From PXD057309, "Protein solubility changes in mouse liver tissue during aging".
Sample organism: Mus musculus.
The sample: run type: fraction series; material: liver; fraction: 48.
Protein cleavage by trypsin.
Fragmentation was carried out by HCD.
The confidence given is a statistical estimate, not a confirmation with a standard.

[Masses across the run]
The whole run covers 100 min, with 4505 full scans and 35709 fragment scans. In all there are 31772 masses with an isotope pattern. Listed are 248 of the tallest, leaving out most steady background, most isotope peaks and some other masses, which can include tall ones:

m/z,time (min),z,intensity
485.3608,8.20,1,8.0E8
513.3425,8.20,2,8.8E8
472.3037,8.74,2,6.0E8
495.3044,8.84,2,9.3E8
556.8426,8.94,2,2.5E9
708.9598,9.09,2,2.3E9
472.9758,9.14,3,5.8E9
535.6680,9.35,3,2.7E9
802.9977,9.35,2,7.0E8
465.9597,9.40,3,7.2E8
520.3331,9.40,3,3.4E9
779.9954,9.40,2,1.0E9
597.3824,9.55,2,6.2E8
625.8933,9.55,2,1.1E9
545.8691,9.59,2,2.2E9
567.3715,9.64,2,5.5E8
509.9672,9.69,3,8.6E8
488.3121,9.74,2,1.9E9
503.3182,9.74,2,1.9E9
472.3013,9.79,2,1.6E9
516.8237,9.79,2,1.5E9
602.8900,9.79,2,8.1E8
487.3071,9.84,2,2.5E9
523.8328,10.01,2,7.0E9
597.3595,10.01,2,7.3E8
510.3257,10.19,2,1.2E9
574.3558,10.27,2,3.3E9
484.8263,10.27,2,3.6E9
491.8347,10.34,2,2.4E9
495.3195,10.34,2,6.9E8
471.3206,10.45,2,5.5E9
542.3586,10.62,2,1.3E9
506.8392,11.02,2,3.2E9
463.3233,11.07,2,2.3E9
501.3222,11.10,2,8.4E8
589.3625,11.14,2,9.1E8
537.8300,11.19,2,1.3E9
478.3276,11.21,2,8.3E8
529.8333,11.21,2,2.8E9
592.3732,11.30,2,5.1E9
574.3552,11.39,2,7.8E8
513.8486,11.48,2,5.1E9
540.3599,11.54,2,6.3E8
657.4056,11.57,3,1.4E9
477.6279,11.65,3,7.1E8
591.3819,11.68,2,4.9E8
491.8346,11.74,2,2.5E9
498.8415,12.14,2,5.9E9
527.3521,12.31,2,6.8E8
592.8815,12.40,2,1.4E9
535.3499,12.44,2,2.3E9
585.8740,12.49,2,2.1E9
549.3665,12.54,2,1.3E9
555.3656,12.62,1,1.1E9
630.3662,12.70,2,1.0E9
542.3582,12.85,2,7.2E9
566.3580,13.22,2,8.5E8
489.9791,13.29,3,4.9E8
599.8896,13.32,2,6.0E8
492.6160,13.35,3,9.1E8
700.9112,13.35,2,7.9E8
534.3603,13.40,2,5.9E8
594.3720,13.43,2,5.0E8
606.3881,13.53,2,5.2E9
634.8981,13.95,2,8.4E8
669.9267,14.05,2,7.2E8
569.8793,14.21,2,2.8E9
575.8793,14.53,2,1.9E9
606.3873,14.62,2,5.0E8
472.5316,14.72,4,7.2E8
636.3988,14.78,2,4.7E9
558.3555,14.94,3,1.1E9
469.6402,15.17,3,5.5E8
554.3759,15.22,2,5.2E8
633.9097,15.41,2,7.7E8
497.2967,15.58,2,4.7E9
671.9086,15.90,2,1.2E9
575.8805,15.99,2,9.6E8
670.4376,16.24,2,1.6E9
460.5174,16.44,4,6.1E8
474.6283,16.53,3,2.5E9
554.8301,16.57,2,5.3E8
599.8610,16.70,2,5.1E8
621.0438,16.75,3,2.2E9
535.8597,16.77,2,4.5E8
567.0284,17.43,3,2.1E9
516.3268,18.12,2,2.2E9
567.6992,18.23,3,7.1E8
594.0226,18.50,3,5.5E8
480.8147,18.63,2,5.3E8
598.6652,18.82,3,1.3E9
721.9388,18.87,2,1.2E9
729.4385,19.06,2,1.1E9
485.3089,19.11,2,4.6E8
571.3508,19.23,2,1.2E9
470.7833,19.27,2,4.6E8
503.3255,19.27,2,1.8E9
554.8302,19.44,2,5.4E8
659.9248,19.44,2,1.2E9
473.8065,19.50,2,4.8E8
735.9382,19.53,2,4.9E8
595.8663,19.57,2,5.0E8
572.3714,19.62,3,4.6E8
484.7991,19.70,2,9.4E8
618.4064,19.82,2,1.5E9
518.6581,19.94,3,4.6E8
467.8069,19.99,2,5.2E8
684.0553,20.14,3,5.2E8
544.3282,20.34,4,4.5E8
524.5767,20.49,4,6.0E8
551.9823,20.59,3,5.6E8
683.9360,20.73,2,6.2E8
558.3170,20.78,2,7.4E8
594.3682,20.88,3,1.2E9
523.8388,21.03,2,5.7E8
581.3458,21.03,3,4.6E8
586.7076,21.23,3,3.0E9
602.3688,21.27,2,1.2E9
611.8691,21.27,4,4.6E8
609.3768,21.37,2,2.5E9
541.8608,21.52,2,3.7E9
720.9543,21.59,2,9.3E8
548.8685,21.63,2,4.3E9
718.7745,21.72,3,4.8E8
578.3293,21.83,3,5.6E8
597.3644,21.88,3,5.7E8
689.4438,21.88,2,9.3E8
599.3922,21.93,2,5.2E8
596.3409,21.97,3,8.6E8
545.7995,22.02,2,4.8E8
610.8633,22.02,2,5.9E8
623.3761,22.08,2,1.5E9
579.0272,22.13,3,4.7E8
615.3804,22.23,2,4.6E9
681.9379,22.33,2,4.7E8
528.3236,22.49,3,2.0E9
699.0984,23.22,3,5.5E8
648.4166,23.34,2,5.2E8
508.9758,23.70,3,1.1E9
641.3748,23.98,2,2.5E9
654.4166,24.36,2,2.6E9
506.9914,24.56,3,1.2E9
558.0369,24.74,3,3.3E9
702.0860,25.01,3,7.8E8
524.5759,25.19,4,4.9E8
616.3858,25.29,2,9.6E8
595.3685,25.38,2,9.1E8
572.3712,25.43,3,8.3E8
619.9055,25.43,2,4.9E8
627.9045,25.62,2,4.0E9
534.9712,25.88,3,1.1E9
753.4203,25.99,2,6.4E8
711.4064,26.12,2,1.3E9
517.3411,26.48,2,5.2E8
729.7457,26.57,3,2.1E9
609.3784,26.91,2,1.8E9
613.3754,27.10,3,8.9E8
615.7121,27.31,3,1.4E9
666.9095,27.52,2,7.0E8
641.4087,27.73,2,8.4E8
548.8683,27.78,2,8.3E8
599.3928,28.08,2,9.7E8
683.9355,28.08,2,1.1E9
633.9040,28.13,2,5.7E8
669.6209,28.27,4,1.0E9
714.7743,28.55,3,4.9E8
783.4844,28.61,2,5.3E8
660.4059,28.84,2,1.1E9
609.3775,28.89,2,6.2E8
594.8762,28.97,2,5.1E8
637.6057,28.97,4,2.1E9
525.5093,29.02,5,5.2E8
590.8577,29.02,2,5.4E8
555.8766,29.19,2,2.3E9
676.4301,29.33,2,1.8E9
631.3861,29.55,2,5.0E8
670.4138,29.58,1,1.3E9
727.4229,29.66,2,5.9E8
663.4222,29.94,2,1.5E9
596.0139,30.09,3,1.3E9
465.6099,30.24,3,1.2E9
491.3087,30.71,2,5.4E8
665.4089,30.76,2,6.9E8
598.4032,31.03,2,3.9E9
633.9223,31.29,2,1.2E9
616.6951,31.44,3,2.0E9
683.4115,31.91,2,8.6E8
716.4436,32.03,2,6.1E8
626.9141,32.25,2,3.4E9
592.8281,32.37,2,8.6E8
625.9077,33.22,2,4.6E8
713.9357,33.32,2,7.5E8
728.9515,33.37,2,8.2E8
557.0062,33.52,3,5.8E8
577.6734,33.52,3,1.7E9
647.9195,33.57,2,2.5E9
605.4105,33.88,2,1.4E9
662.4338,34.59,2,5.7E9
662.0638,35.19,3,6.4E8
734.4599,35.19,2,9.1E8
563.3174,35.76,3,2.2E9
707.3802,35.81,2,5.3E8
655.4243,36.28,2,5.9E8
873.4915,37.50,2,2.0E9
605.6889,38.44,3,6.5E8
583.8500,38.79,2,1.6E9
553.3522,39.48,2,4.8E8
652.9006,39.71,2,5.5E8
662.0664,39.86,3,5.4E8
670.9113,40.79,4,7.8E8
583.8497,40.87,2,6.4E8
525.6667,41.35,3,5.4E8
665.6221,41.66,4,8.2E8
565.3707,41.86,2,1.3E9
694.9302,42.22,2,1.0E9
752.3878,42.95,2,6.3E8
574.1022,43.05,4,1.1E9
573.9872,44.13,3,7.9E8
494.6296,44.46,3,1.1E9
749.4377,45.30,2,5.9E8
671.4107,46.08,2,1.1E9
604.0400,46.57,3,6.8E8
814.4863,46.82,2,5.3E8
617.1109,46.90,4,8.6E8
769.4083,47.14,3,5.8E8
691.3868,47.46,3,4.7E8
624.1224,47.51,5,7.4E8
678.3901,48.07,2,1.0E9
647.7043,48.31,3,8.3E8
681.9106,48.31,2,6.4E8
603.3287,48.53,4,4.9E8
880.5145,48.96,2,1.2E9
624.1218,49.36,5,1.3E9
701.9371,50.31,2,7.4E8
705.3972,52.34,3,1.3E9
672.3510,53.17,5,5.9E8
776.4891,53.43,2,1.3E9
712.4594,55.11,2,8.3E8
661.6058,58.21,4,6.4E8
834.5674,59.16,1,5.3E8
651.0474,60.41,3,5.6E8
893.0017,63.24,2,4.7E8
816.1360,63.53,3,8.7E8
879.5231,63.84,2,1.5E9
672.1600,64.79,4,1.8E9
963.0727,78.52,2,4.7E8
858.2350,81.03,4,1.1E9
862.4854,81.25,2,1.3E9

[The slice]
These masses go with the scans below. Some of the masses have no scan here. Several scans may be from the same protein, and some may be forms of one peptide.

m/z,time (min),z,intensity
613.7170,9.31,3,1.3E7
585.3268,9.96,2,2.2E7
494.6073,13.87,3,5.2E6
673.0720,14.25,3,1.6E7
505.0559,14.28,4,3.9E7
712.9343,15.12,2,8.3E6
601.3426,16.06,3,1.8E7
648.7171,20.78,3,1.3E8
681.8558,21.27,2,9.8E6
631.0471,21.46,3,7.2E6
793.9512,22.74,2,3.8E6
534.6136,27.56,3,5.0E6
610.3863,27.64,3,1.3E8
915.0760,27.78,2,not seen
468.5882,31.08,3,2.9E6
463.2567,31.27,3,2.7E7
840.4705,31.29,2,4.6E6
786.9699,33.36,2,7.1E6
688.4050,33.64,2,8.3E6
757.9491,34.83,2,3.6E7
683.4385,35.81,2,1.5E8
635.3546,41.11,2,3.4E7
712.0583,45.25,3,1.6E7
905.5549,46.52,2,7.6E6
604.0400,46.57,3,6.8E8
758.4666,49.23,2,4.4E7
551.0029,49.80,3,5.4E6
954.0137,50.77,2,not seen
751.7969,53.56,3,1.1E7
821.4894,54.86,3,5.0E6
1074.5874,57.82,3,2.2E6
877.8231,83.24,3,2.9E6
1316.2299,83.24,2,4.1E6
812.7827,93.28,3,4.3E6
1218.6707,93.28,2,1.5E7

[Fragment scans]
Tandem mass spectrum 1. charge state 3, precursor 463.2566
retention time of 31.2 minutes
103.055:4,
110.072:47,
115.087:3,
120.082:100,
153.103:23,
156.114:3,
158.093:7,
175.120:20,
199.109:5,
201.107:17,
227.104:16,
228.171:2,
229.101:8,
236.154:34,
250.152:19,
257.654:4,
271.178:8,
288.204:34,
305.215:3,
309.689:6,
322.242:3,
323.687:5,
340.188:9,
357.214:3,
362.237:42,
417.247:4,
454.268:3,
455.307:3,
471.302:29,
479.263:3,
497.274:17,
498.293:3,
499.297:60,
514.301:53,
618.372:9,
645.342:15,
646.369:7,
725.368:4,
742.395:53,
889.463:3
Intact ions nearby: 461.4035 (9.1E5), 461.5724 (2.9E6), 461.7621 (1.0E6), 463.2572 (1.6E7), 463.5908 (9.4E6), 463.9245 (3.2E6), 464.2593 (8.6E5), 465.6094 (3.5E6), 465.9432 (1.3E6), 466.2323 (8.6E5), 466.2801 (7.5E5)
Possible sequences:
#1 [+304.2071]-GHFPMPELR: firm
Fragment assignments: 110.072 (H immonium), 120.082 (F immonium), 158.093 (y1-NH3), 175.120 (y1), 199.109 (internal PE-CO), 201.107 (internal PM-CO), 227.104 (internal PE), 229.101 (internal PM), 250.152 (b2²⁺), 257.654 (y4²⁺), 271.178 (y2-NH3), 288.204 (y2), 305.215 (intact tag), 323.687 (b3²⁺), 340.188 (internal PEL), 362.237 (b1), 417.247 (y3), 471.302 (a2), 497.274 (y4-NH3), 499.297 (b2), 514.301 (y4), 618.372 (a3), 645.342 (y5), 646.369 (b3), 725.368 (y6-NH3), 742.395 (y6), 889.463 (y7)

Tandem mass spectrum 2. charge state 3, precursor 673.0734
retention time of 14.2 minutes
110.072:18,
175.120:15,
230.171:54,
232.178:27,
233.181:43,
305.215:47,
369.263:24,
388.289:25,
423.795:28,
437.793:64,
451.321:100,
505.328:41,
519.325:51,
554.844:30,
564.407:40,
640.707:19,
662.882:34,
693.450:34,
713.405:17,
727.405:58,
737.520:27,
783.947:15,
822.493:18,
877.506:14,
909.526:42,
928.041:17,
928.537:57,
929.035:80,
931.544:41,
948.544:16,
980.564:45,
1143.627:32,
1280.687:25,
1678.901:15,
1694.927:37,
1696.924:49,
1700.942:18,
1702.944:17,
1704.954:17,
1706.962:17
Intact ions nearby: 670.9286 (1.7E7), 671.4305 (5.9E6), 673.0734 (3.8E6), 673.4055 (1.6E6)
Possible sequences:
#1 [+304.2071]-K[+304.2071]HYASEEIK[+304.2071]: firm
Fragment assignments: 110.072 (H immonium), 305.215 (intact tag), 369.263 (b1²⁺), 437.793 (b2²⁺), 451.321 (y1), 519.325 (b3²⁺), 554.844 (b4²⁺), 564.407 (y2), 662.882 (b6²⁺), 693.450 (y3), 727.405 (b7²⁺), 737.520 (b1), 783.947 (b8²⁺), 822.493 (y4), 909.526 (y5), 980.564 (y6), 1143.627 (y7), 1280.687 (y8)

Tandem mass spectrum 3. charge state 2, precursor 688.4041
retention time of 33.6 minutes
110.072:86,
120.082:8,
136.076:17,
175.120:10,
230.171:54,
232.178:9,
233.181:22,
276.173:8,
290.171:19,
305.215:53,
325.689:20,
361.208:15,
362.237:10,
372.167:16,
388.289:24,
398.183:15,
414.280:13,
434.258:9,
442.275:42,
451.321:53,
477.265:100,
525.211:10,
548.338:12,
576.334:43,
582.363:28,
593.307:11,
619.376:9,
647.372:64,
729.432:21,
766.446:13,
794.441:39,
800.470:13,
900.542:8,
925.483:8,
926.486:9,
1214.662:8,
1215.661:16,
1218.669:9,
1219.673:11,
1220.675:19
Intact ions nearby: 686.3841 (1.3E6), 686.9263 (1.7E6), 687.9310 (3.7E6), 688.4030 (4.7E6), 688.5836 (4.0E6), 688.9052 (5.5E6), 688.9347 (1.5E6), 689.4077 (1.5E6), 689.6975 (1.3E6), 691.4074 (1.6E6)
Possible sequences:
#1 [+304.2071]-GDVAFMK[+304.2071]: firm
Fragment assignments: 120.082 (F immonium), 305.215 (intact tag), 362.237 (b1), 451.321 (y1), 477.265 (b2), 548.338 (a3), 576.334 (b3), 582.363 (y2), 619.376 (a4), 647.372 (b4), 729.432 (y3), 766.446 (a5), 794.441 (b5), 800.470 (y4), 925.483 (b6), 926.486 (b6 isotope)

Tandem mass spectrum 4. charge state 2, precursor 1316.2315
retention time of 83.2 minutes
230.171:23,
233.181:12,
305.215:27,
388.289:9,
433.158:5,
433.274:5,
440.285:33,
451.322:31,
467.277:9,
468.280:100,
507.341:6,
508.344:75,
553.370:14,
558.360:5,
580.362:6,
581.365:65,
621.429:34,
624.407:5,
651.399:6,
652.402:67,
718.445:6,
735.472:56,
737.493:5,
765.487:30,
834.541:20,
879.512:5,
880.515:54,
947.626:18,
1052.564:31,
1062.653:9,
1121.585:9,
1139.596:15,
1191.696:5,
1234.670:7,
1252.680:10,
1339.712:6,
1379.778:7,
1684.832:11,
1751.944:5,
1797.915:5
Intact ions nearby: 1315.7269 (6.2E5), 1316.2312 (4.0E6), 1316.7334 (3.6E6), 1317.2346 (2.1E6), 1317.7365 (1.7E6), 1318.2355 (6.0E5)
Possible sequences:
#1 [+304.2071]-YIALDGDSLSTEDLVNLGK[+304.2071]: firm
Fragment assignments: 305.215 (intact tag), 433.158 (internal STED), 440.285 (a1), 451.322 (y1), 468.280 (b1), 508.344 (y2), 553.370 (a2), 581.365 (b2), 621.429 (y3), 624.407 (a3), 652.402 (b3), 718.445 (y4-NH3), 735.472 (y4), 737.493 (a4), 765.487 (b4), 834.541 (y5), 880.515 (b5), 947.626 (y6), 1052.564 (b7), 1062.653 (y7), 1121.585 (b8-H2O), 1139.596 (b8), 1191.696 (y8), 1234.670 (b9-H2O), 1252.680 (b9), 1339.712 (b10), 1379.778 (y10), 1684.832 (b13), 1751.944 (y14), 1797.915 (b14)

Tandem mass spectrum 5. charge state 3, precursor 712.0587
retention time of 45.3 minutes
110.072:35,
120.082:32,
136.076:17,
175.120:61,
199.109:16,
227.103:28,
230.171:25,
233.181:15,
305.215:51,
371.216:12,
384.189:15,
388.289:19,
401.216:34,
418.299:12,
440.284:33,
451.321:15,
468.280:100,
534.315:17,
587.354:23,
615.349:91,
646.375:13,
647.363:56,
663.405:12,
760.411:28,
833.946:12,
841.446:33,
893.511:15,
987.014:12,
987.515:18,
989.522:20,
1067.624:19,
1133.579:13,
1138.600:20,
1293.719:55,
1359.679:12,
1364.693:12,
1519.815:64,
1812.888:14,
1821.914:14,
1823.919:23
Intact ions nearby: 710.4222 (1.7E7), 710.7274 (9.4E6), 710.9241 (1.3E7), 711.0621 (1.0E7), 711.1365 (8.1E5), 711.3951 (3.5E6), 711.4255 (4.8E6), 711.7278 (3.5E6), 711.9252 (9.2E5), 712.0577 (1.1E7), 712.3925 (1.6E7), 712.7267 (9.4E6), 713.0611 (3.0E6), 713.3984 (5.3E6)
Possible sequences:
#1 [+304.2071]-YFPEPESFK[+304.2071]PER: firm
Fragment assignments: 120.082 (F immonium), 136.076 (Y immonium), 175.120 (y1), 199.109 (internal PE-CO), 227.103 (internal PE), 305.215 (intact tag), 384.189 (y3-NH3), 401.216 (y3), 440.284 (a1), 468.280 (b1), 534.315 (y6²⁺), 587.354 (a2), 615.349 (b2), 647.363 (y8²⁺), 760.411 (y10²⁺), 833.946 (y11²⁺), 841.446 (b4), 893.511 (internal PESFK[+304.2071]), 1067.624 (y6), 1293.719 (y8), 1519.815 (y10)

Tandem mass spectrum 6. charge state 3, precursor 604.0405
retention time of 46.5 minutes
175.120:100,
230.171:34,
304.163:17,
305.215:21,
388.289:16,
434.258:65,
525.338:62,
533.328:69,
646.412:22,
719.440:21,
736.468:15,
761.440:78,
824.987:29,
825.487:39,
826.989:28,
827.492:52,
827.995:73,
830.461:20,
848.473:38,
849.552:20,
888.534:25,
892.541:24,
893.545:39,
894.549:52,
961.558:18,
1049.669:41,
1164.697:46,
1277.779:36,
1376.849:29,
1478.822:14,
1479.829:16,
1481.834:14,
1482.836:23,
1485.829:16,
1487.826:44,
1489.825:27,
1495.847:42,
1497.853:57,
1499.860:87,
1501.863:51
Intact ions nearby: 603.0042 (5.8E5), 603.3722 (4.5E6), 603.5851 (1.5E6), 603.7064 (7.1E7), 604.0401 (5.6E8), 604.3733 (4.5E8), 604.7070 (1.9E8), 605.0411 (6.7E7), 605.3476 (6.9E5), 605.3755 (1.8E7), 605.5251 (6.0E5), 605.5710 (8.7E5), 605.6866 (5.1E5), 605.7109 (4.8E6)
Possible sequences:
#1 [+304.2071]-EVIDSIIK[+304.2071]ER: firm
Fragment assignments: 175.120 (y1), 304.163 (y2), 305.215 (intact tag), 434.258 (b1), 525.338 (y6²⁺), 533.328 (b2), 646.412 (b3), 719.440 (y3-NH3), 736.468 (y3), 761.440 (b4), 830.461 (b5-H2O), 848.473 (b5), 849.552 (y4), 961.558 (b6), 1049.669 (y6), 1164.697 (y7), 1277.779 (y8), 1376.849 (y9)

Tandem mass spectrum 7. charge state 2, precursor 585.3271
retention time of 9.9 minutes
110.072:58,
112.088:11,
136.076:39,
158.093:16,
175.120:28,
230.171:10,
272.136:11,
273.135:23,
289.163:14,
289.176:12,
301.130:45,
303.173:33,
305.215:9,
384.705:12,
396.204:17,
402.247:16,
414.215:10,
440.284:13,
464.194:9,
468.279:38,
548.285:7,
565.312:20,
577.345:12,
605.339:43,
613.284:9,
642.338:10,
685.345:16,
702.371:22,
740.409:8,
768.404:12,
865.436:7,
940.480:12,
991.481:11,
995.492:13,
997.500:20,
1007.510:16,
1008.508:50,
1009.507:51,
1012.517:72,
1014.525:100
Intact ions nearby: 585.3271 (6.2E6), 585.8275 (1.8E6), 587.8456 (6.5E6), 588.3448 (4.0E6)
Possible sequences:
#1 [+304.2071]-YHYLGGR: firm
Fragment assignments: 110.072 (H immonium), 112.088 (R-NH3 immonium), 136.076 (Y immonium), 158.093 (y1-NH3), 175.120 (y1), 272.136 (y3-NH3), 273.135 (internal HY-CO), 289.163 (y3), 301.130 (internal HY), 305.215 (intact tag), 402.247 (y4), 414.215 (internal HYL), 440.284 (a1), 468.279 (b1), 548.285 (y5-NH3), 565.312 (y5), 577.345 (a2), 605.339 (b2), 685.345 (y6-NH3), 702.371 (y6), 740.409 (a3), 768.404 (b3)

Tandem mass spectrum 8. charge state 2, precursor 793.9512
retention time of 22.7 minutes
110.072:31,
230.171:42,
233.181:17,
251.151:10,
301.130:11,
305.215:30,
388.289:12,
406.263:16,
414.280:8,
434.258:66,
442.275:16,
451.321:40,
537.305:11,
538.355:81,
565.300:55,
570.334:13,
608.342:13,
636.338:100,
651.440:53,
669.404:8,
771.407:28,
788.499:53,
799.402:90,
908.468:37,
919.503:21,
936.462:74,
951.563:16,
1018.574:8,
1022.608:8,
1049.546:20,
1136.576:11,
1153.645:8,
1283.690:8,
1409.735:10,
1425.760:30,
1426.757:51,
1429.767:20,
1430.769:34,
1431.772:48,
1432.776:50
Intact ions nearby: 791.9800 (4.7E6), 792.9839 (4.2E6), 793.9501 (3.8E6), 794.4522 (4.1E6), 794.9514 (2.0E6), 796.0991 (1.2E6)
Possible sequences:
#1 [+304.2071]-EMAYHLSK[+304.2071]: firm
Fragment assignments: 110.072 (H immonium), 251.151 (internal HL), 301.130 (internal YH), 305.215 (intact tag), 406.263 (a1), 434.258 (b1), 451.321 (y1), 537.305 (a2), 538.355 (y2), 565.300 (b2), 608.342 (a3), 636.338 (b3), 651.440 (y3), 771.407 (a4), 788.499 (y4), 799.402 (b4), 908.468 (a5), 936.462 (b5), 951.563 (y5), 1022.608 (y6), 1049.546 (b6), 1136.576 (b7), 1153.645 (y7)

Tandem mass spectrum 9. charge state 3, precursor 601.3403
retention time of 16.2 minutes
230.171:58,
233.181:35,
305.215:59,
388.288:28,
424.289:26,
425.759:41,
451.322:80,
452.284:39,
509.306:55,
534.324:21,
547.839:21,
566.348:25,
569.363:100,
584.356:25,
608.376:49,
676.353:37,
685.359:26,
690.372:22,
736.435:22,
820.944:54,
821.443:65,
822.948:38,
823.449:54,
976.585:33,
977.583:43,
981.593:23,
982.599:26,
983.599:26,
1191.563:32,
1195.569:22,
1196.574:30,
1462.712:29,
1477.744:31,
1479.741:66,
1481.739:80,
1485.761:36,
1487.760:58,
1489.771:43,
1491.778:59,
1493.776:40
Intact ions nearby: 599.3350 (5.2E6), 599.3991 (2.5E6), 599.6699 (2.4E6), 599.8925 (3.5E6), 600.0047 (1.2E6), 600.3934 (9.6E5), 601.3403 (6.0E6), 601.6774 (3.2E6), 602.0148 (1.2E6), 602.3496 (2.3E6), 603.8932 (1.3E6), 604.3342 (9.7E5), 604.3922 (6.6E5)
Possible sequences:
#1 [+304.2071]-FGVQTDRQDK[+304.2071]: good
Fragment assignments: 305.215 (intact tag), 424.289 (a1), 425.759 (y4²⁺), 451.322 (y1), 452.284 (b1), 509.306 (b2), 566.348 (y2), 608.376 (b3), 676.353 (b9²⁺), 736.435 (b4)

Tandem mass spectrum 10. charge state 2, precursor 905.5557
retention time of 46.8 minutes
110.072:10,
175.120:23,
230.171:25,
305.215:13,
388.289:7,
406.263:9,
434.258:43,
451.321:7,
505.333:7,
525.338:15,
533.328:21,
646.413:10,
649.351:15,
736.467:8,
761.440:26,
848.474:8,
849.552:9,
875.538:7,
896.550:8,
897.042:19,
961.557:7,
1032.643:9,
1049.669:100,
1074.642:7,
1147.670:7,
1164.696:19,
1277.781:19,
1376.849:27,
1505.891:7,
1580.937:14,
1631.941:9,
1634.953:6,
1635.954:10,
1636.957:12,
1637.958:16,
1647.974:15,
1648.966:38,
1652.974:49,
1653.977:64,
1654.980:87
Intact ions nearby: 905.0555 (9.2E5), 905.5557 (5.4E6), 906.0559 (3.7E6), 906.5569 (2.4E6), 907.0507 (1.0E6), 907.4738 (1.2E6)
Same neutral mass as scan 6, at another charge and at about the same time. The peaks in common include that scan's y1, y3, y4, y6, y6²⁺, y7, y8 and y9.
Possible sequences:
#1 [+304.2071]-EVIDSIIK[+304.2071]ER: firm
Fragment assignments: 175.120 (y1), 305.215 (intact tag), 406.263 (a1), 434.258 (b1), 505.333 (a2), 525.338 (y6²⁺), 533.328 (b2), 646.413 (b3), 736.467 (y3), 761.440 (b4), 848.474 (b5), 849.552 (y4), 896.550 (precursor-H2O²⁺), 897.042 (precursor-NH3²⁺), 961.557 (b6), 1032.643 (y6-NH3), 1049.669 (y6), 1074.642 (b7), 1147.670 (y7-NH3), 1164.696 (y7), 1277.781 (y8), 1376.849 (y9)

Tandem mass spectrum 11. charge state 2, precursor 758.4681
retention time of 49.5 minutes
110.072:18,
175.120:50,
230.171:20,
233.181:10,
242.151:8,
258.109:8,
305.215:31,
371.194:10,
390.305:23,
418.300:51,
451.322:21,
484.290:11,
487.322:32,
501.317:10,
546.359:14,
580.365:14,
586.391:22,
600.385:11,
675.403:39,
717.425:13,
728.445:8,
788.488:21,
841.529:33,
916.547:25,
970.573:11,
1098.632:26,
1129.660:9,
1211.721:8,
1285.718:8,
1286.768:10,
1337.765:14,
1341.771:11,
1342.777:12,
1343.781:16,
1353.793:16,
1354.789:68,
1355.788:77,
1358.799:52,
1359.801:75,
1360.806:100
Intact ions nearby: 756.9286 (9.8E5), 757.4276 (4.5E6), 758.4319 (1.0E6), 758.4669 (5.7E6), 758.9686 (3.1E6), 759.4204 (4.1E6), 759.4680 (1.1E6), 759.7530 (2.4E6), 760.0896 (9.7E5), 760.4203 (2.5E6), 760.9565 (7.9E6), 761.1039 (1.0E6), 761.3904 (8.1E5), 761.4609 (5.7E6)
Possible sequences:
#1 [+304.2071]-LQELQVNLVR: firm
Fragment assignments: 175.120 (y1), 305.215 (intact tag), 371.194 (internal QEL), 390.305 (a1), 418.300 (b1), 484.290 (y4-NH3), 501.317 (y4), 546.359 (b2), 600.385 (y5), 675.403 (b3), 728.445 (y6), 788.488 (b4), 841.529 (y7), 916.547 (b5), 970.573 (y8), 1098.632 (y9), 1129.660 (b7)

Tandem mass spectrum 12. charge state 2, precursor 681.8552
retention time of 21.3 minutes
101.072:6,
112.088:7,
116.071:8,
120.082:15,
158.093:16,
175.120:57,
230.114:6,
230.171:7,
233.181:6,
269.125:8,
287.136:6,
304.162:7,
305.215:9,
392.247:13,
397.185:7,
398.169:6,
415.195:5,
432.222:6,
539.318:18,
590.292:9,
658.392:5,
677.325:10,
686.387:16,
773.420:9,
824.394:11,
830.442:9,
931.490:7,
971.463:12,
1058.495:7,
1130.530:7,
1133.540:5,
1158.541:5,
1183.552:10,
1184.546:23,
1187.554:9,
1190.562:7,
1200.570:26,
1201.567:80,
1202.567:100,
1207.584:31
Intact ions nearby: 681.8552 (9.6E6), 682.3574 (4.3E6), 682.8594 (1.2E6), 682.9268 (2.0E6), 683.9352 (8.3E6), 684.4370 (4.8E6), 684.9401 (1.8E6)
Possible sequences:
#1 [+304.2071]-SFFSGTQER: firm
Fragment assignments: 101.072 (Q immonium), 112.088 (R-NH3 immonium), 120.082 (F immonium), 158.093 (y1-NH3), 175.120 (y1), 287.136 (y2-NH3), 304.162 (y2), 305.215 (intact tag), 392.247 (b1), 415.195 (y3-NH3), 432.222 (y3), 539.318 (b2), 590.292 (y5), 658.392 (a3), 677.325 (y6), 686.387 (b3), 773.420 (b4), 824.394 (y7), 830.442 (b5), 931.490 (b6), 971.463 (y8)

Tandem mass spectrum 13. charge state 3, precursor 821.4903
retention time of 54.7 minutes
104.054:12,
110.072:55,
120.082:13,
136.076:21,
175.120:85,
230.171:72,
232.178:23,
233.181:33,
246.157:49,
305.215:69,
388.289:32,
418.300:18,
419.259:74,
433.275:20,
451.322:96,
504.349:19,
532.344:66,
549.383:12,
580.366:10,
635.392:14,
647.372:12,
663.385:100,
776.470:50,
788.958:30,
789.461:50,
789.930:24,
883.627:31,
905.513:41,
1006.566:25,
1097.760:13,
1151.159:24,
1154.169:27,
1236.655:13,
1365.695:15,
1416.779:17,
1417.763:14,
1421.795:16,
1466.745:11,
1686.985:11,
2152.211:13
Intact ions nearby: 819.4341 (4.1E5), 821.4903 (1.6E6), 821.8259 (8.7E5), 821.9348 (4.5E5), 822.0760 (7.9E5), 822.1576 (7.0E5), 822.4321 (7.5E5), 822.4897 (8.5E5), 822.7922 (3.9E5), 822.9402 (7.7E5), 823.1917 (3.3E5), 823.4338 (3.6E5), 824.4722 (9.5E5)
Possible sequences:
#1 [+304.2071]-NLMIETTEETIK[+304.2071]K[+304.2071]: firm
Fragment assignments: 104.054 (M immonium), 305.215 (intact tag), 419.259 (b1), 451.322 (y1), 504.349 (a2), 532.344 (b2), 549.383 (y4²⁺), 635.392 (a3), 663.385 (b3), 776.470 (b4), 883.627 (y2), 905.513 (b5), 1006.566 (b6), 1097.760 (y4), 1236.655 (b8), 1365.695 (b9), 1466.745 (b10), 1686.985 (y9)

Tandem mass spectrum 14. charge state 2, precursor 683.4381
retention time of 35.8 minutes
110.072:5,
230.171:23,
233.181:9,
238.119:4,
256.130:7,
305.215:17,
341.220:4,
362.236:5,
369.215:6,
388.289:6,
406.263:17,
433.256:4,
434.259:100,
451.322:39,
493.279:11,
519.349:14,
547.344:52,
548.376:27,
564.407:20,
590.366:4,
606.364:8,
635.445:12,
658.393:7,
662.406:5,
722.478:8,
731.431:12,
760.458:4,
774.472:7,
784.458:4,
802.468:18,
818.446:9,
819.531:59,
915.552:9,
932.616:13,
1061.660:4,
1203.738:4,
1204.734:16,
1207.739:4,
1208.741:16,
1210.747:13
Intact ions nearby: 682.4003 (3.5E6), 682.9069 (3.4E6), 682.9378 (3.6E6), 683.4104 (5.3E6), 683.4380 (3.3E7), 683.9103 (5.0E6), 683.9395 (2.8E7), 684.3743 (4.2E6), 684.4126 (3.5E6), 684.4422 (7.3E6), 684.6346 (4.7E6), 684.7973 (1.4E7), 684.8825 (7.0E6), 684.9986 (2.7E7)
Possible sequences:
#1 [+304.2071]-ELPSALK[+304.2071]: speculative
#2 [+304.2071]-ELPSAIK[+304.2071]: speculative
#3 [+304.2071]-EIPSALK[+304.2071]: speculative
Mass alone cannot separate the I and L versions.
Fragment assignments, assuming the first: 238.119 (internal PSA-H2O), 256.130 (internal PSA), 305.215 (intact tag), 369.215 (internal LPSA), 406.263 (a1), 434.259 (b1), 451.322 (y1), 519.349 (a2), 547.344 (b2), 564.407 (y2), 635.445 (y3), 722.478 (y4), 731.431 (b4), 774.472 (a5), 784.458 (b5-H2O), 802.468 (b5), 819.531 (y5), 915.552 (b6), 932.616 (y6)

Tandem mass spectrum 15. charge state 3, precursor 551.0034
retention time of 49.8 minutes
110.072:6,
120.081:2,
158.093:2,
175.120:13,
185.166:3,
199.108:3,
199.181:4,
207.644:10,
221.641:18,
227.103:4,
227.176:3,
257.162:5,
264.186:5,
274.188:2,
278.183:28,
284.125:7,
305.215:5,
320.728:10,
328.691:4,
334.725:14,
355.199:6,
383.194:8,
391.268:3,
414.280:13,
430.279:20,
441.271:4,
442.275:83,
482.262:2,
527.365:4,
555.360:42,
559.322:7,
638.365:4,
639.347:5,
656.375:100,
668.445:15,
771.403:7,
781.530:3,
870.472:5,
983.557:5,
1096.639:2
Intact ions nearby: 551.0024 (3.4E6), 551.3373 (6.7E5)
Possible sequences:
#1 [+304.2071]-HLLLVDPEGVVR: firm
Fragment assignments: 110.072 (H immonium), 158.093 (y1-NH3), 175.120 (y1), 199.108 (internal PE-CO), 199.181 (internal LL-CO), 221.641 (b1²⁺), 227.103 (internal PE), 227.176 (internal LL), 257.162 (y2-NH3), 274.188 (y2), 278.183 (b2²⁺), 284.125 (internal PEG), 305.215 (intact tag), 328.691 (y6²⁺), 334.725 (b3²⁺), 383.194 (internal PEGV), 391.268 (b4²⁺), 414.280 (a1), 430.279 (y4), 441.271 (internal LLVD), 442.275 (b1), 482.262 (internal PEGVV), 527.365 (a2), 555.360 (b2), 559.322 (y5), 638.365 (y6-H2O), 639.347 (y6-NH3), 656.375 (y6), 668.445 (b3), 771.403 (y7), 781.530 (b4), 870.472 (y8), 983.557 (y9), 1096.639 (y10)

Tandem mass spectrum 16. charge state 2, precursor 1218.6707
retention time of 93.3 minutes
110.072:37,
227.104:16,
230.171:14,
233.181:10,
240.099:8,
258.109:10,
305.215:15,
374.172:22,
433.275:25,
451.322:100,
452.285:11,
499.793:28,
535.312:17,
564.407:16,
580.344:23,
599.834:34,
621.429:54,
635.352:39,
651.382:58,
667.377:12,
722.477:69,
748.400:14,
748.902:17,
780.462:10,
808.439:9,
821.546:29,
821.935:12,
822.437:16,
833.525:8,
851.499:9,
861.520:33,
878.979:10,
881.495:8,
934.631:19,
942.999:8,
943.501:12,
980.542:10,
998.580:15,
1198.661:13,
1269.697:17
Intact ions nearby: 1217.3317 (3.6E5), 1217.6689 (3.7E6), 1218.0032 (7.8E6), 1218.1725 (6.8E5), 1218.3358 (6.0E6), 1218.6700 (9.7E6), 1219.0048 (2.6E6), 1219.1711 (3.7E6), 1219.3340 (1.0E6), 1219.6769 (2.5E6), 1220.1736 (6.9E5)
Possible sequences:
#1 [+304.2071]-FSQLAEAYEVLSDEVK[+304.2071]: good
Fragment assignments: 305.215 (intact tag), 451.322 (y1), 452.285 (b1), 667.377 (b3), 780.462 (b4), 851.499 (b5), 881.495 (y5), 980.542 (b6)

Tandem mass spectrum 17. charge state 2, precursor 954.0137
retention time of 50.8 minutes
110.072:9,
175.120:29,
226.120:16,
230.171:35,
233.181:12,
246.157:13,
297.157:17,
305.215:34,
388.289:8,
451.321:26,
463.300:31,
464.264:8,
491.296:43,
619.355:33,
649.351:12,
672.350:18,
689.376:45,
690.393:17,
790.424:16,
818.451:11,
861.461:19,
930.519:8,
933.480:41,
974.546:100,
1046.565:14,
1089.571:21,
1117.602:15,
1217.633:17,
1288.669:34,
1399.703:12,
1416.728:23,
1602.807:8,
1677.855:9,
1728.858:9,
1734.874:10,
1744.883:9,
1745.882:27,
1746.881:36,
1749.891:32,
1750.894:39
Possible sequences:
#1 [+304.2071]-WQAQDLATPQAFAR: firm
Fragment assignments: 175.120 (y1), 226.120 (internal PQ), 246.157 (y2), 297.157 (internal PQA), 305.215 (intact tag), 463.300 (a1), 464.264 (y4), 491.296 (b1), 619.355 (b2), 672.350 (y6-NH3), 689.376 (y6), 690.393 (b3), 790.424 (y7), 818.451 (b4), 861.461 (y8), 933.480 (b5), 974.546 (y9), 1046.565 (b6), 1089.571 (y10), 1117.602 (b7), 1217.633 (y11), 1288.669 (y12), 1399.703 (y13-NH3), 1416.728 (y13)

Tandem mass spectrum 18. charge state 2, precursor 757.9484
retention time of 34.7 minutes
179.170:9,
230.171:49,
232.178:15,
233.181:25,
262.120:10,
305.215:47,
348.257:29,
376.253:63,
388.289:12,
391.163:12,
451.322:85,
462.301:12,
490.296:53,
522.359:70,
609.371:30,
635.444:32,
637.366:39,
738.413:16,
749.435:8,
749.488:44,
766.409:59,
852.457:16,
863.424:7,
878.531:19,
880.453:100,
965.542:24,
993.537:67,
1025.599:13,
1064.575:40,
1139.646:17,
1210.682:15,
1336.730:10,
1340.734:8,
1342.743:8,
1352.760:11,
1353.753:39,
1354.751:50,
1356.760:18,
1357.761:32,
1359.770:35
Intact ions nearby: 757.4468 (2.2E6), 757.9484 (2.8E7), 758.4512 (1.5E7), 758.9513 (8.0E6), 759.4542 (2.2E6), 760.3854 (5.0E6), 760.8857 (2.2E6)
Possible sequences:
#1 [+304.2071]-ANFENLAK[+304.2071]: firm
Fragment assignments: 262.120 (internal NF), 305.215 (intact tag), 348.257 (a1), 376.253 (b1), 391.163 (internal NFE), 451.322 (y1), 462.301 (a2), 490.296 (b2), 522.359 (y2), 609.371 (a3), 635.444 (y3), 637.366 (b3), 738.413 (a4), 749.435 (precursor-NH3²⁺), 749.488 (y4), 766.409 (b4), 852.457 (a5), 863.424 (b5-NH3), 878.531 (y5), 880.453 (b5), 965.542 (a6), 993.537 (b6), 1025.599 (y6), 1064.575 (b7), 1139.646 (y7)

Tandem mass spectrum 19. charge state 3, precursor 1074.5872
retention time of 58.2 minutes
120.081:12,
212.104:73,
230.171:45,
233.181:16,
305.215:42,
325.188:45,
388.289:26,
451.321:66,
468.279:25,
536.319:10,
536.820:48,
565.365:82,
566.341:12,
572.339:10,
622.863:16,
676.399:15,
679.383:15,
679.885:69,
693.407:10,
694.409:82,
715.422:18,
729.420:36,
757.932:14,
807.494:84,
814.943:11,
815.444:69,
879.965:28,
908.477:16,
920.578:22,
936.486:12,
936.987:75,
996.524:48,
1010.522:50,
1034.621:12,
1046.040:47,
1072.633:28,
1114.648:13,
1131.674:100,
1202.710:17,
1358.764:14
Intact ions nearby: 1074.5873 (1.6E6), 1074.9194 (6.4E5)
Possible sequences:
#1 [+304.2071]-YGK[+304.2071]DATNVGDEGGFAPNILENK[+304.2071]: firm
Fragment assignments: 120.081 (F immonium), 212.104 (internal PN), 305.215 (intact tag), 325.188 (internal PNI), 451.321 (y1), 468.279 (b1), 536.820 (b4²⁺), 565.365 (y2), 566.341 (y7²⁺), 572.339 (b5²⁺), 622.863 (b6²⁺), 676.399 (y3-H2O), 679.885 (b7²⁺), 694.409 (y3), 729.420 (b8²⁺), 757.932 (b9²⁺), 807.494 (y4), 815.444 (b10²⁺), 879.965 (b11²⁺), 908.477 (b12²⁺), 920.578 (y5), 936.987 (b13²⁺), 1010.522 (b14²⁺), 1034.621 (y6), 1046.040 (b15²⁺), 1072.633 (b4), 1114.648 (y7-NH3), 1131.674 (y7), 1202.710 (y8), 1358.764 (b7)

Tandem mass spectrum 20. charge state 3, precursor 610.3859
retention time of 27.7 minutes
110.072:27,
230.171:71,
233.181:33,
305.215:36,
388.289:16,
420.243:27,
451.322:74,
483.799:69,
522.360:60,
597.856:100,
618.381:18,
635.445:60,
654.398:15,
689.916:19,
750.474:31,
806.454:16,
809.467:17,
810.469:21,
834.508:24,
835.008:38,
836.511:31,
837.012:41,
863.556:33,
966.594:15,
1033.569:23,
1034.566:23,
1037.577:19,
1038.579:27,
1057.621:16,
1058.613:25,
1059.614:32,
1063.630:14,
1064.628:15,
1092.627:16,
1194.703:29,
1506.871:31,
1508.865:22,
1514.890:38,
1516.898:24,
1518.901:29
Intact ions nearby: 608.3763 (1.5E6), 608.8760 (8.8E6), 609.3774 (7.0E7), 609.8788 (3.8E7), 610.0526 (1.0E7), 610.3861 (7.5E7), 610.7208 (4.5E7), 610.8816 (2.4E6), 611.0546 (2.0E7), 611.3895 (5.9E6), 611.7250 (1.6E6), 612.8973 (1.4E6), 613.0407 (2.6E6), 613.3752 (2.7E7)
Possible sequences:
#1 [+304.2071]-K[+304.2071]NDIDIAK[+304.2071]: tentative
#2 [+304.2071]-K[+304.2071]NDIDLAK[+304.2071]: tentative
Mass alone cannot separate the I and L versions.
Fragment assignments, assuming the first: 305.215 (intact tag), 451.322 (y1), 483.799 (b3²⁺), 522.360 (y2), 597.856 (b5²⁺), 635.445 (y3), 654.398 (b6²⁺), 689.916 (b7²⁺), 750.474 (y4), 863.556 (y5), 966.594 (b3), 1092.627 (y7), 1194.703 (b5)

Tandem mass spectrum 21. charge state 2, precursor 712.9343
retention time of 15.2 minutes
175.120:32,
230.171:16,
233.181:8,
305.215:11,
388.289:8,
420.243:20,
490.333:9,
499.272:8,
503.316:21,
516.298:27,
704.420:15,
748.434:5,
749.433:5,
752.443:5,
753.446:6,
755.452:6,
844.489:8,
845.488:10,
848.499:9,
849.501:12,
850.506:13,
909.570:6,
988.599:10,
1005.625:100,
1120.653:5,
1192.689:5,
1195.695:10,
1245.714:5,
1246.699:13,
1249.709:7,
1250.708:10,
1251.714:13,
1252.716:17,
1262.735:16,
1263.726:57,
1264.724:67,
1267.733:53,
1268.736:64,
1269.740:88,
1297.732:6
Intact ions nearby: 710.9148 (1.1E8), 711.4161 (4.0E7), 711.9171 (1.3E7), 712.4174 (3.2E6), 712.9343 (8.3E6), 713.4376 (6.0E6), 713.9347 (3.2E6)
Possible sequences:
#1 [+304.2071]-DGK[+304.2071]PMLR: fair
Fragment assignments: 175.120 (y1), 305.215 (intact tag), 420.243 (b1), 499.272 (y4-NH3), 503.316 (y6²⁺), 516.298 (y4), 704.420 (precursor-NH3²⁺), 909.570 (b3), 1005.625 (y6)

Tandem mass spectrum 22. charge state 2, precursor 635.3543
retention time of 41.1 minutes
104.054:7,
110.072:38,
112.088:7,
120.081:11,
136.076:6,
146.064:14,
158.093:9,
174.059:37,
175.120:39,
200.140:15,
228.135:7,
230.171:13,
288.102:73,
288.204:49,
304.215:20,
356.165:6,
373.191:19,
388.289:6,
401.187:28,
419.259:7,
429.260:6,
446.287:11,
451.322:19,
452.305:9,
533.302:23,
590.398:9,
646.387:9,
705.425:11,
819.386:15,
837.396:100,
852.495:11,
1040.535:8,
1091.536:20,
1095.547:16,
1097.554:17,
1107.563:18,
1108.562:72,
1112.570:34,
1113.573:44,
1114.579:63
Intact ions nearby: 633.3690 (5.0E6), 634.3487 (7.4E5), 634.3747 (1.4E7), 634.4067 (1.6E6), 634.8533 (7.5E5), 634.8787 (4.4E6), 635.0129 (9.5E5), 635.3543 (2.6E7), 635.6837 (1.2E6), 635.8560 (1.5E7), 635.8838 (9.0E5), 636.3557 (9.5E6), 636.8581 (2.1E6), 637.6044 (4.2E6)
Possible sequences:
#1 [+42.0106]-MNIFDRK[+304.2071]: good
Fragment assignments: 104.054 (M immonium), 112.088 (R-NH3 immonium), 120.081 (F immonium), 146.064 (a1), 174.059 (b1), 288.102 (b2), 373.191 (a3), 401.187 (b3), 451.322 (y1), 590.398 (y2-NH3), 705.425 (y3-NH3), 819.386 (b6), 852.495 (y4-NH3)

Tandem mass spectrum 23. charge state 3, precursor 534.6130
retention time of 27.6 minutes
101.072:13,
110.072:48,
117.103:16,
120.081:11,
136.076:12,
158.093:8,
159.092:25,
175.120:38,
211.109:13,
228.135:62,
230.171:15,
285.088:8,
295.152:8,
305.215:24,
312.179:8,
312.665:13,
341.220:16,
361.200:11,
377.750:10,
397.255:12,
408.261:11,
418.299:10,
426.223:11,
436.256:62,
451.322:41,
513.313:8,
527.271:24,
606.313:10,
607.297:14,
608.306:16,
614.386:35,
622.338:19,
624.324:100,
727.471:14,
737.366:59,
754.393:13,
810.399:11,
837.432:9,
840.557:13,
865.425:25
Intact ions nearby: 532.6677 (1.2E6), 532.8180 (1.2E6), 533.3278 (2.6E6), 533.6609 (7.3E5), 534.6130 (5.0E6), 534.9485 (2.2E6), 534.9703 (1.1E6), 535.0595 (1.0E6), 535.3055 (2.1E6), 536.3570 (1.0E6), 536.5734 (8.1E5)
Possible sequences:
#1 [+304.2071]-MWDQLPTNHR: firm
Fragment assignments: 101.072 (Q immonium), 110.072 (H immonium), 158.093 (y1-NH3), 159.092 (W immonium), 175.120 (y1), 295.152 (y2-NH3), 305.215 (intact tag), 312.179 (y2), 312.665 (y5²⁺), 408.261 (a1), 426.223 (y3), 436.256 (b1), 527.271 (y4), 606.313 (y5-H2O), 607.297 (y5-NH3), 622.338 (b2), 624.324 (y5), 737.366 (b3), 837.432 (a4), 865.425 (b4)

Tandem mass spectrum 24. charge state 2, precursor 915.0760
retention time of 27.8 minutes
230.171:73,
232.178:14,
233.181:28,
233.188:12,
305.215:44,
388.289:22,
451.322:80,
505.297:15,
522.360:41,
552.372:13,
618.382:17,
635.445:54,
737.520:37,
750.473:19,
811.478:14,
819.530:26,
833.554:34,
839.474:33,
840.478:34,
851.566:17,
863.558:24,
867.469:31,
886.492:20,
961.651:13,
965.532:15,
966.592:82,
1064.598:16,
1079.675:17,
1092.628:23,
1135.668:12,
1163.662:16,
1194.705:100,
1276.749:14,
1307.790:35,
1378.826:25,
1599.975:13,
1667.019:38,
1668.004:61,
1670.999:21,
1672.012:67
Possible sequences:
#1 [+304.2071]-K[+304.2071]NDIDIAK[+304.2071]: tentative
#2 [+304.2071]-K[+304.2071]NDIDLAK[+304.2071]: tentative
Mass alone cannot separate the I and L versions.
Fragment assignments, assuming the first: 305.215 (intact tag), 451.322 (y1), 522.360 (y2), 635.445 (y3), 737.520 (b1), 750.473 (y4), 833.554 (b2-H2O), 851.566 (b2), 863.558 (y5), 966.592 (b3), 1079.675 (b4), 1092.628 (y7), 1194.705 (b5), 1307.790 (b6), 1378.826 (b7)

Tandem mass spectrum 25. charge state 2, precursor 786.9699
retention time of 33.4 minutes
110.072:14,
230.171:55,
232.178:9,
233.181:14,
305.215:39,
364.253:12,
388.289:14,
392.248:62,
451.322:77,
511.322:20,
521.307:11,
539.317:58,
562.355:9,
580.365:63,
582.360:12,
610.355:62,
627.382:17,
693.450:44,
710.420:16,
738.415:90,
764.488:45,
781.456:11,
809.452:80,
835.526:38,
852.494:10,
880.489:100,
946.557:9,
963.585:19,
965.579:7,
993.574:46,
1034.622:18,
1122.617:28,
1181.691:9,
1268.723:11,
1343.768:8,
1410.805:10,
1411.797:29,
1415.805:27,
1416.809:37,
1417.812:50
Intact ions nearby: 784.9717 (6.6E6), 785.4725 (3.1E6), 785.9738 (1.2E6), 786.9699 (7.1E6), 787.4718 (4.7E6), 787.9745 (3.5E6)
Possible sequences:
#1 [+304.2071]-SFAQAAIEK[+304.2071]: firm
Fragment assignments: 305.215 (intact tag), 364.253 (a1), 392.248 (b1), 451.322 (y1), 511.322 (a2), 521.307 (b2-H2O), 539.317 (b2), 562.355 (y2-H2O), 580.365 (y2), 582.360 (a3), 610.355 (b3), 693.450 (y3), 710.420 (a4), 738.415 (b4), 764.488 (y4), 781.456 (a5), 809.452 (b5), 835.526 (y5), 852.494 (a6), 880.489 (b6), 946.557 (y6-NH3), 963.585 (y6), 965.579 (a7), 993.574 (b7), 1034.622 (y7), 1122.617 (b8), 1181.691 (y8)

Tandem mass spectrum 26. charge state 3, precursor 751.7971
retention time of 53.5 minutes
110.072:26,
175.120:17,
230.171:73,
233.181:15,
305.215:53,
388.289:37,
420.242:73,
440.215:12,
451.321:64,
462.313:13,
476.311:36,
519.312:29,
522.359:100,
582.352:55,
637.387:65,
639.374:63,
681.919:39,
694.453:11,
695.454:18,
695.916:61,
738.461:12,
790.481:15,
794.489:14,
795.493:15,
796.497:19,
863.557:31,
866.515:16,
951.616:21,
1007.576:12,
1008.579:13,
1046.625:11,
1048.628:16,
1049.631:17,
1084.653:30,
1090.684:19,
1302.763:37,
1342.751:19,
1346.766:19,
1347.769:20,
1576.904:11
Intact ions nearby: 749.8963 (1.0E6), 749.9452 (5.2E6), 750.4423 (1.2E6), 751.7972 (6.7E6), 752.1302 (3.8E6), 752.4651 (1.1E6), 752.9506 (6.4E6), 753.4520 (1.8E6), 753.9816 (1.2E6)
Possible sequences:
#1 [+304.2071]-DVK[+304.2071]PDNLLLDAK[+304.2071]: firm
Fragment assignments: 305.215 (intact tag), 420.242 (b1), 440.215 (internal PDNL), 451.321 (y1), 476.311 (b3²⁺), 519.312 (b2), 522.359 (y2), 582.352 (b5²⁺), 637.387 (y3), 639.374 (b6²⁺), 695.916 (b7²⁺), 863.557 (y5), 866.515 (b10²⁺), 951.616 (b3), 1090.684 (y7), 1302.763 (y9)

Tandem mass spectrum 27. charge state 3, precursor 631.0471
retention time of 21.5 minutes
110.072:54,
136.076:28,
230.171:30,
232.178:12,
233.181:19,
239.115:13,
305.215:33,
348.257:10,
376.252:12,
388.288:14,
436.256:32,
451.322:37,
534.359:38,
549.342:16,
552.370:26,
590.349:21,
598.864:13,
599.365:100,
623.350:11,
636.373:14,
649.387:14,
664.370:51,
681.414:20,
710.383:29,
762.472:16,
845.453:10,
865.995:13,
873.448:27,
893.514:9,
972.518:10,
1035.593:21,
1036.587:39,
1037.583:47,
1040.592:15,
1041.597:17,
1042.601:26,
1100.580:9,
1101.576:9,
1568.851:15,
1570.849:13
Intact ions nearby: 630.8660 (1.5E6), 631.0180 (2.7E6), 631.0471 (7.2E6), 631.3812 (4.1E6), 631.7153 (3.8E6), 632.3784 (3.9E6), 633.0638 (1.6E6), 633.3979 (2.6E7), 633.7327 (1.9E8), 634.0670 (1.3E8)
Possible sequences:
#1 [+304.2071]-AVDMASEK[+304.2071]K[+304.2071]: good
Fragment assignments: 305.215 (intact tag), 348.257 (a1), 376.252 (b1), 451.322 (y1), 590.349 (b3)
Likely interfering peptide: [+304.2071]-NFGSYVTHETK[+304.2071], charge 3, m/z 631.02; its peaks: 552.370 (y2), 623.350 (b3), 681.414 (y3), 710.383 (b4), 873.448 (b5)

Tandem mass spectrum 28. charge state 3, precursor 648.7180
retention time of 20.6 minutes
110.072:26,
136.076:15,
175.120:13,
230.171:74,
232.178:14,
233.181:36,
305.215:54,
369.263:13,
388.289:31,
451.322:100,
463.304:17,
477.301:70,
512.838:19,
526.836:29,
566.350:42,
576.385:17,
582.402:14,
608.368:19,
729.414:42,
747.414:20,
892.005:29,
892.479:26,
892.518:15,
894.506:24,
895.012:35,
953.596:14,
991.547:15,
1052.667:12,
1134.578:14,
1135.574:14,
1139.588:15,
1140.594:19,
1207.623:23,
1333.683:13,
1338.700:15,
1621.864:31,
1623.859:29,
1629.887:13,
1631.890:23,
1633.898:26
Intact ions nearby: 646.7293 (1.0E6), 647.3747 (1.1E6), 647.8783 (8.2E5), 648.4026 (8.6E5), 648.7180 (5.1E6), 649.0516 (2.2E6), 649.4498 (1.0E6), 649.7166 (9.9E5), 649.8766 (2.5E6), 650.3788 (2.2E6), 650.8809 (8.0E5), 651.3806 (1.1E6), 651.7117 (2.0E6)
Possible sequences:
#1 [+304.2071]-K[+304.2071]SEVYYDK[+304.2071]: firm
Fragment assignments: 136.076 (Y immonium), 305.215 (intact tag), 369.263 (b1²⁺), 451.322 (y1), 477.301 (b3²⁺), 526.836 (b4²⁺), 566.350 (y2), 608.368 (b5²⁺), 729.414 (y3), 747.414 (b7²⁺), 892.479 (y4), 953.596 (b3), 991.547 (y5), 1052.667 (b4), 1207.623 (y7)

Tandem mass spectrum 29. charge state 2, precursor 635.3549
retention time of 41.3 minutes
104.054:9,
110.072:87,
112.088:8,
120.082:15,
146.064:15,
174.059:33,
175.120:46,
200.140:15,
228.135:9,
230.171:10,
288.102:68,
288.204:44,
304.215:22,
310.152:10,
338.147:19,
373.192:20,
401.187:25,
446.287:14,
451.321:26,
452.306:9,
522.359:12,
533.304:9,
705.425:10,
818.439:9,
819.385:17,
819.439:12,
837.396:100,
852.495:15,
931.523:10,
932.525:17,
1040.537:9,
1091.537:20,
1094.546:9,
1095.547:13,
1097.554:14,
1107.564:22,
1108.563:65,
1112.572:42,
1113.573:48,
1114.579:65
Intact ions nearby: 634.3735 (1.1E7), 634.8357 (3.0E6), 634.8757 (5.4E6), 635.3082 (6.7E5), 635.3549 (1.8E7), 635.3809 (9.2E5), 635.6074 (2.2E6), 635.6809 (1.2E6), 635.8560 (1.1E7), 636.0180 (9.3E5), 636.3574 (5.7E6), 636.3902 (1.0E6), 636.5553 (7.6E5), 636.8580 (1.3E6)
The same precursor as scan 22 and at about the same time. Recurring here: scan 22's b1, b2, b3, b6 and y1.
Possible sequences:
#1 [+42.0106]-MNIFDRK[+304.2071]: good
Fragment assignments: 104.054 (M immonium), 112.088 (R-NH3 immonium), 120.082 (F immonium), 146.064 (a1), 174.059 (b1), 288.102 (b2), 373.192 (a3), 401.187 (b3), 451.321 (y1), 705.425 (y3-NH3), 819.385 (b6), 852.495 (y4-NH3)

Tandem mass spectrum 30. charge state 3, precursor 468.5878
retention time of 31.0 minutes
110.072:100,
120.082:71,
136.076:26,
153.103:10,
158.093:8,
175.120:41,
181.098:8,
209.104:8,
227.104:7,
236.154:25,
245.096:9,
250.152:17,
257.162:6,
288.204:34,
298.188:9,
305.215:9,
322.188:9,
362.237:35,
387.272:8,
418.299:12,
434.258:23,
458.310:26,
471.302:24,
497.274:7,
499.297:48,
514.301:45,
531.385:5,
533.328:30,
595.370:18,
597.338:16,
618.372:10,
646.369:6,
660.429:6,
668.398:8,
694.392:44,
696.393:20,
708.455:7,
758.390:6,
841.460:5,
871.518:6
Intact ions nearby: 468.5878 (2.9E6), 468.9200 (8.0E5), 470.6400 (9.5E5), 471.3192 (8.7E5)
Relative to scan 1, the neutral mass is about 15.99 Da heavier. Shared peaks include scan 1's b1, b2, b2²⁺, b3, y1, y2 and y4. Moved by the same mass: scan 1's y6 to 758.390.
Possible sequences:
#1 [+304.2071]-GHFPM[+15.9949]PELR: firm
Fragment assignments: 110.072 (H immonium), 120.082 (F immonium), 158.093 (y1-NH3), 175.120 (y1), 227.104 (internal PE), 245.096 (internal PM[+15.9949]), 250.152 (b2²⁺), 288.204 (y2), 305.215 (intact tag), 362.237 (b1), 471.302 (a2), 497.274 (y4-NH3), 499.297 (b2), 514.301 (y4), 597.338 (y5-CH4SO), 618.372 (a3), 646.369 (b3), 694.392 (y6-CH4SO), 758.390 (y6), 841.460 (y7-CH4SO)

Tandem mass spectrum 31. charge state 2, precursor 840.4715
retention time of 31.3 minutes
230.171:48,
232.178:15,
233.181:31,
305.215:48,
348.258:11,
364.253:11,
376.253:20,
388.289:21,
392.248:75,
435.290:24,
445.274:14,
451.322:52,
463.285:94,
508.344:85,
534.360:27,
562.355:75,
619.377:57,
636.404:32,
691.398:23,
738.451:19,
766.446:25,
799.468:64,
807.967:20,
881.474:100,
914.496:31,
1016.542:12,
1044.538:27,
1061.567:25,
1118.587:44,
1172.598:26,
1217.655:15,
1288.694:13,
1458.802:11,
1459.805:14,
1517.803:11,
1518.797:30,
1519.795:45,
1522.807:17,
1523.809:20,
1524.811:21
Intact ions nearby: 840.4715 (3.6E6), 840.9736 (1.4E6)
Possible sequences:
#1 [+304.2071]-SAVGFDYQGK[+304.2071]: firm
Fragment assignments: 305.215 (intact tag), 364.253 (a1), 392.248 (b1), 435.290 (a2), 445.274 (b2-H2O), 451.322 (y1), 463.285 (b2), 508.344 (y2), 534.360 (a3), 562.355 (b3), 619.377 (b4), 636.404 (y3), 738.451 (a5), 766.446 (b5), 799.468 (y4), 881.474 (b6), 914.496 (y5), 1016.542 (a7), 1044.538 (b7), 1061.567 (y6), 1118.587 (y7), 1172.598 (b8), 1217.655 (y8), 1288.694 (y9)

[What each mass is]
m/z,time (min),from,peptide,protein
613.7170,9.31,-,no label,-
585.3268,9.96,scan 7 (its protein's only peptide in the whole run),[+304.2071]-YHYLGGR,Naxe (rests on one peptide)
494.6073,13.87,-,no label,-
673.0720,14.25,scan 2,[+304.2071]-K[+304.2071]HYASEEIK[+304.2071],Sptbn1
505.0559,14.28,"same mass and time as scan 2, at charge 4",[+304.2071]-K[+304.2071]HYASEEIK[+304.2071],Sptbn1
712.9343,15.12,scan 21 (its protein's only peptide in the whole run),[+304.2071]-DGK[+304.2071]PMLR (uncertain),"Strap, if the peptide is right (rests on one peptide)"
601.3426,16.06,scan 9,[+304.2071]-FGVQTDRQDK[+304.2071],Cttn
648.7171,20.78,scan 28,[+304.2071]-K[+304.2071]SEVYYDK[+304.2071],Hsd11b1
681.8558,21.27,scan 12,[+304.2071]-SFFSGTQER,Itga1
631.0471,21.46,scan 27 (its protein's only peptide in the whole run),[+304.2071]-AVDMASEK[+304.2071]K[+304.2071],Sarnp (rests on one peptide)
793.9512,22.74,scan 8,[+304.2071]-EMAYHLSK[+304.2071],Hsd11b1
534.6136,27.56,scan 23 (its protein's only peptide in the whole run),[+304.2071]-MWDQLPTNHR,Adgrl4 (rests on one peptide)
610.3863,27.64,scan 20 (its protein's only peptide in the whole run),[+304.2071]-K[+304.2071]NDIDIAK[+304.2071] (I or L uncertain),Iigp1 (rests on one peptide)
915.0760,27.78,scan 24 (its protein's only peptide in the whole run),[+304.2071]-K[+304.2071]NDIDIAK[+304.2071] (I or L uncertain),Iigp1 (rests on one peptide)
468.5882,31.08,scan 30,[+304.2071]-GHFPM[+15.9949]PELR,Itga1
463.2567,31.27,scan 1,[+304.2071]-GHFPMPELR,Itga1
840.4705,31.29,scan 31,[+304.2071]-SAVGFDYQGK[+304.2071],Cttn
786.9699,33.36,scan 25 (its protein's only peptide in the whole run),[+304.2071]-SFAQAAIEK[+304.2071],Iars2 (rests on one peptide)
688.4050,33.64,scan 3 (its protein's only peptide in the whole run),[+304.2071]-GDVAFMK[+304.2071],Inhca (rests on one peptide)
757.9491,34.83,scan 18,[+304.2071]-ANFENLAK[+304.2071],Cttn
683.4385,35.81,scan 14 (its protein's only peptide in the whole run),[+304.2071]-ELPSALK[+304.2071] (I or L uncertain),Slc38a1 (or a close relative) (rests on one peptide)
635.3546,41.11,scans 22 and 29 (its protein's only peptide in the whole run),[+42.0106]-MNIFDRK[+304.2071],Tmbim6 (rests on one peptide)
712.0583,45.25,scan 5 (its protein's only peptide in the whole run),[+304.2071]-YFPEPESFK[+304.2071]PER,Cyp39a1 (rests on one peptide)
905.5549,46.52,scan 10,[+304.2071]-EVIDSIIK[+304.2071]ER,Hal
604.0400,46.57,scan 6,[+304.2071]-EVIDSIIK[+304.2071]ER,Hal
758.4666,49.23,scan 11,[+304.2071]-LQELQVNLVR,Hal
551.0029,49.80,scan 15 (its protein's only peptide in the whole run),[+304.2071]-HLLLVDPEGVVR,Shc1 (or a close relative) (rests on one peptide)
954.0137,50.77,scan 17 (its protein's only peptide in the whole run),[+304.2071]-WQAQDLATPQAFAR,Sirt5 (rests on one peptide)
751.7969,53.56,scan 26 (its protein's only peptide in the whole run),[+304.2071]-DVK[+304.2071]PDNLLLDAK[+304.2071],Stk38l (rests on one peptide)
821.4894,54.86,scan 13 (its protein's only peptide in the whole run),[+304.2071]-NLMIETTEETIK[+304.2071]K[+304.2071],Rbm47 (rests on one peptide)
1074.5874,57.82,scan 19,[+304.2071]-YGK[+304.2071]DATNVGDEGGFAPNILENK[+304.2071],Eno1
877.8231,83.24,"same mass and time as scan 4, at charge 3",[+304.2071]-YIALDGDSLSTEDLVNLGK[+304.2071],Hal
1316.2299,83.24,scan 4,[+304.2071]-YIALDGDSLSTEDLVNLGK[+304.2071],Hal
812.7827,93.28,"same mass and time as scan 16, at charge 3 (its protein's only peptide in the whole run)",[+304.2071]-FSQLAEAYEVLSDEVK[+304.2071],Dnaja3 (rests on one peptide)
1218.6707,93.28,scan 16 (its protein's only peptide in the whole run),[+304.2071]-FSQLAEAYEVLSDEVK[+304.2071],Dnaja3 (rests on one peptide)

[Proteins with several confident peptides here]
- Scans 1, 12 and 30: 2 peptides of Integrin alpha-1 (Itga1, Q3V3R4). These scans cover residues 734-742 and 992-1000 of its 1179 residues.
- Scans 4, 6, 10 and 11: 3 peptides of Histidine ammonia-lyase (Hal, P35492). These scans cover residues 113-131, 151-160 and 183-192 of its 657 residues.
- Scans 8 and 28: 2 peptides of 11-beta-hydroxysteroid dehydrogenase 1 (Hsd11b1, P50172). These scans cover residues 49-56 and 253-260 of its 292 residues.
- Scans 9, 18 and 31: 3 peptides of Src substrate cortactin (Cttn, Q60598). These scans cover residues 172-181, 236-245 and 352-359 of its 546 residues.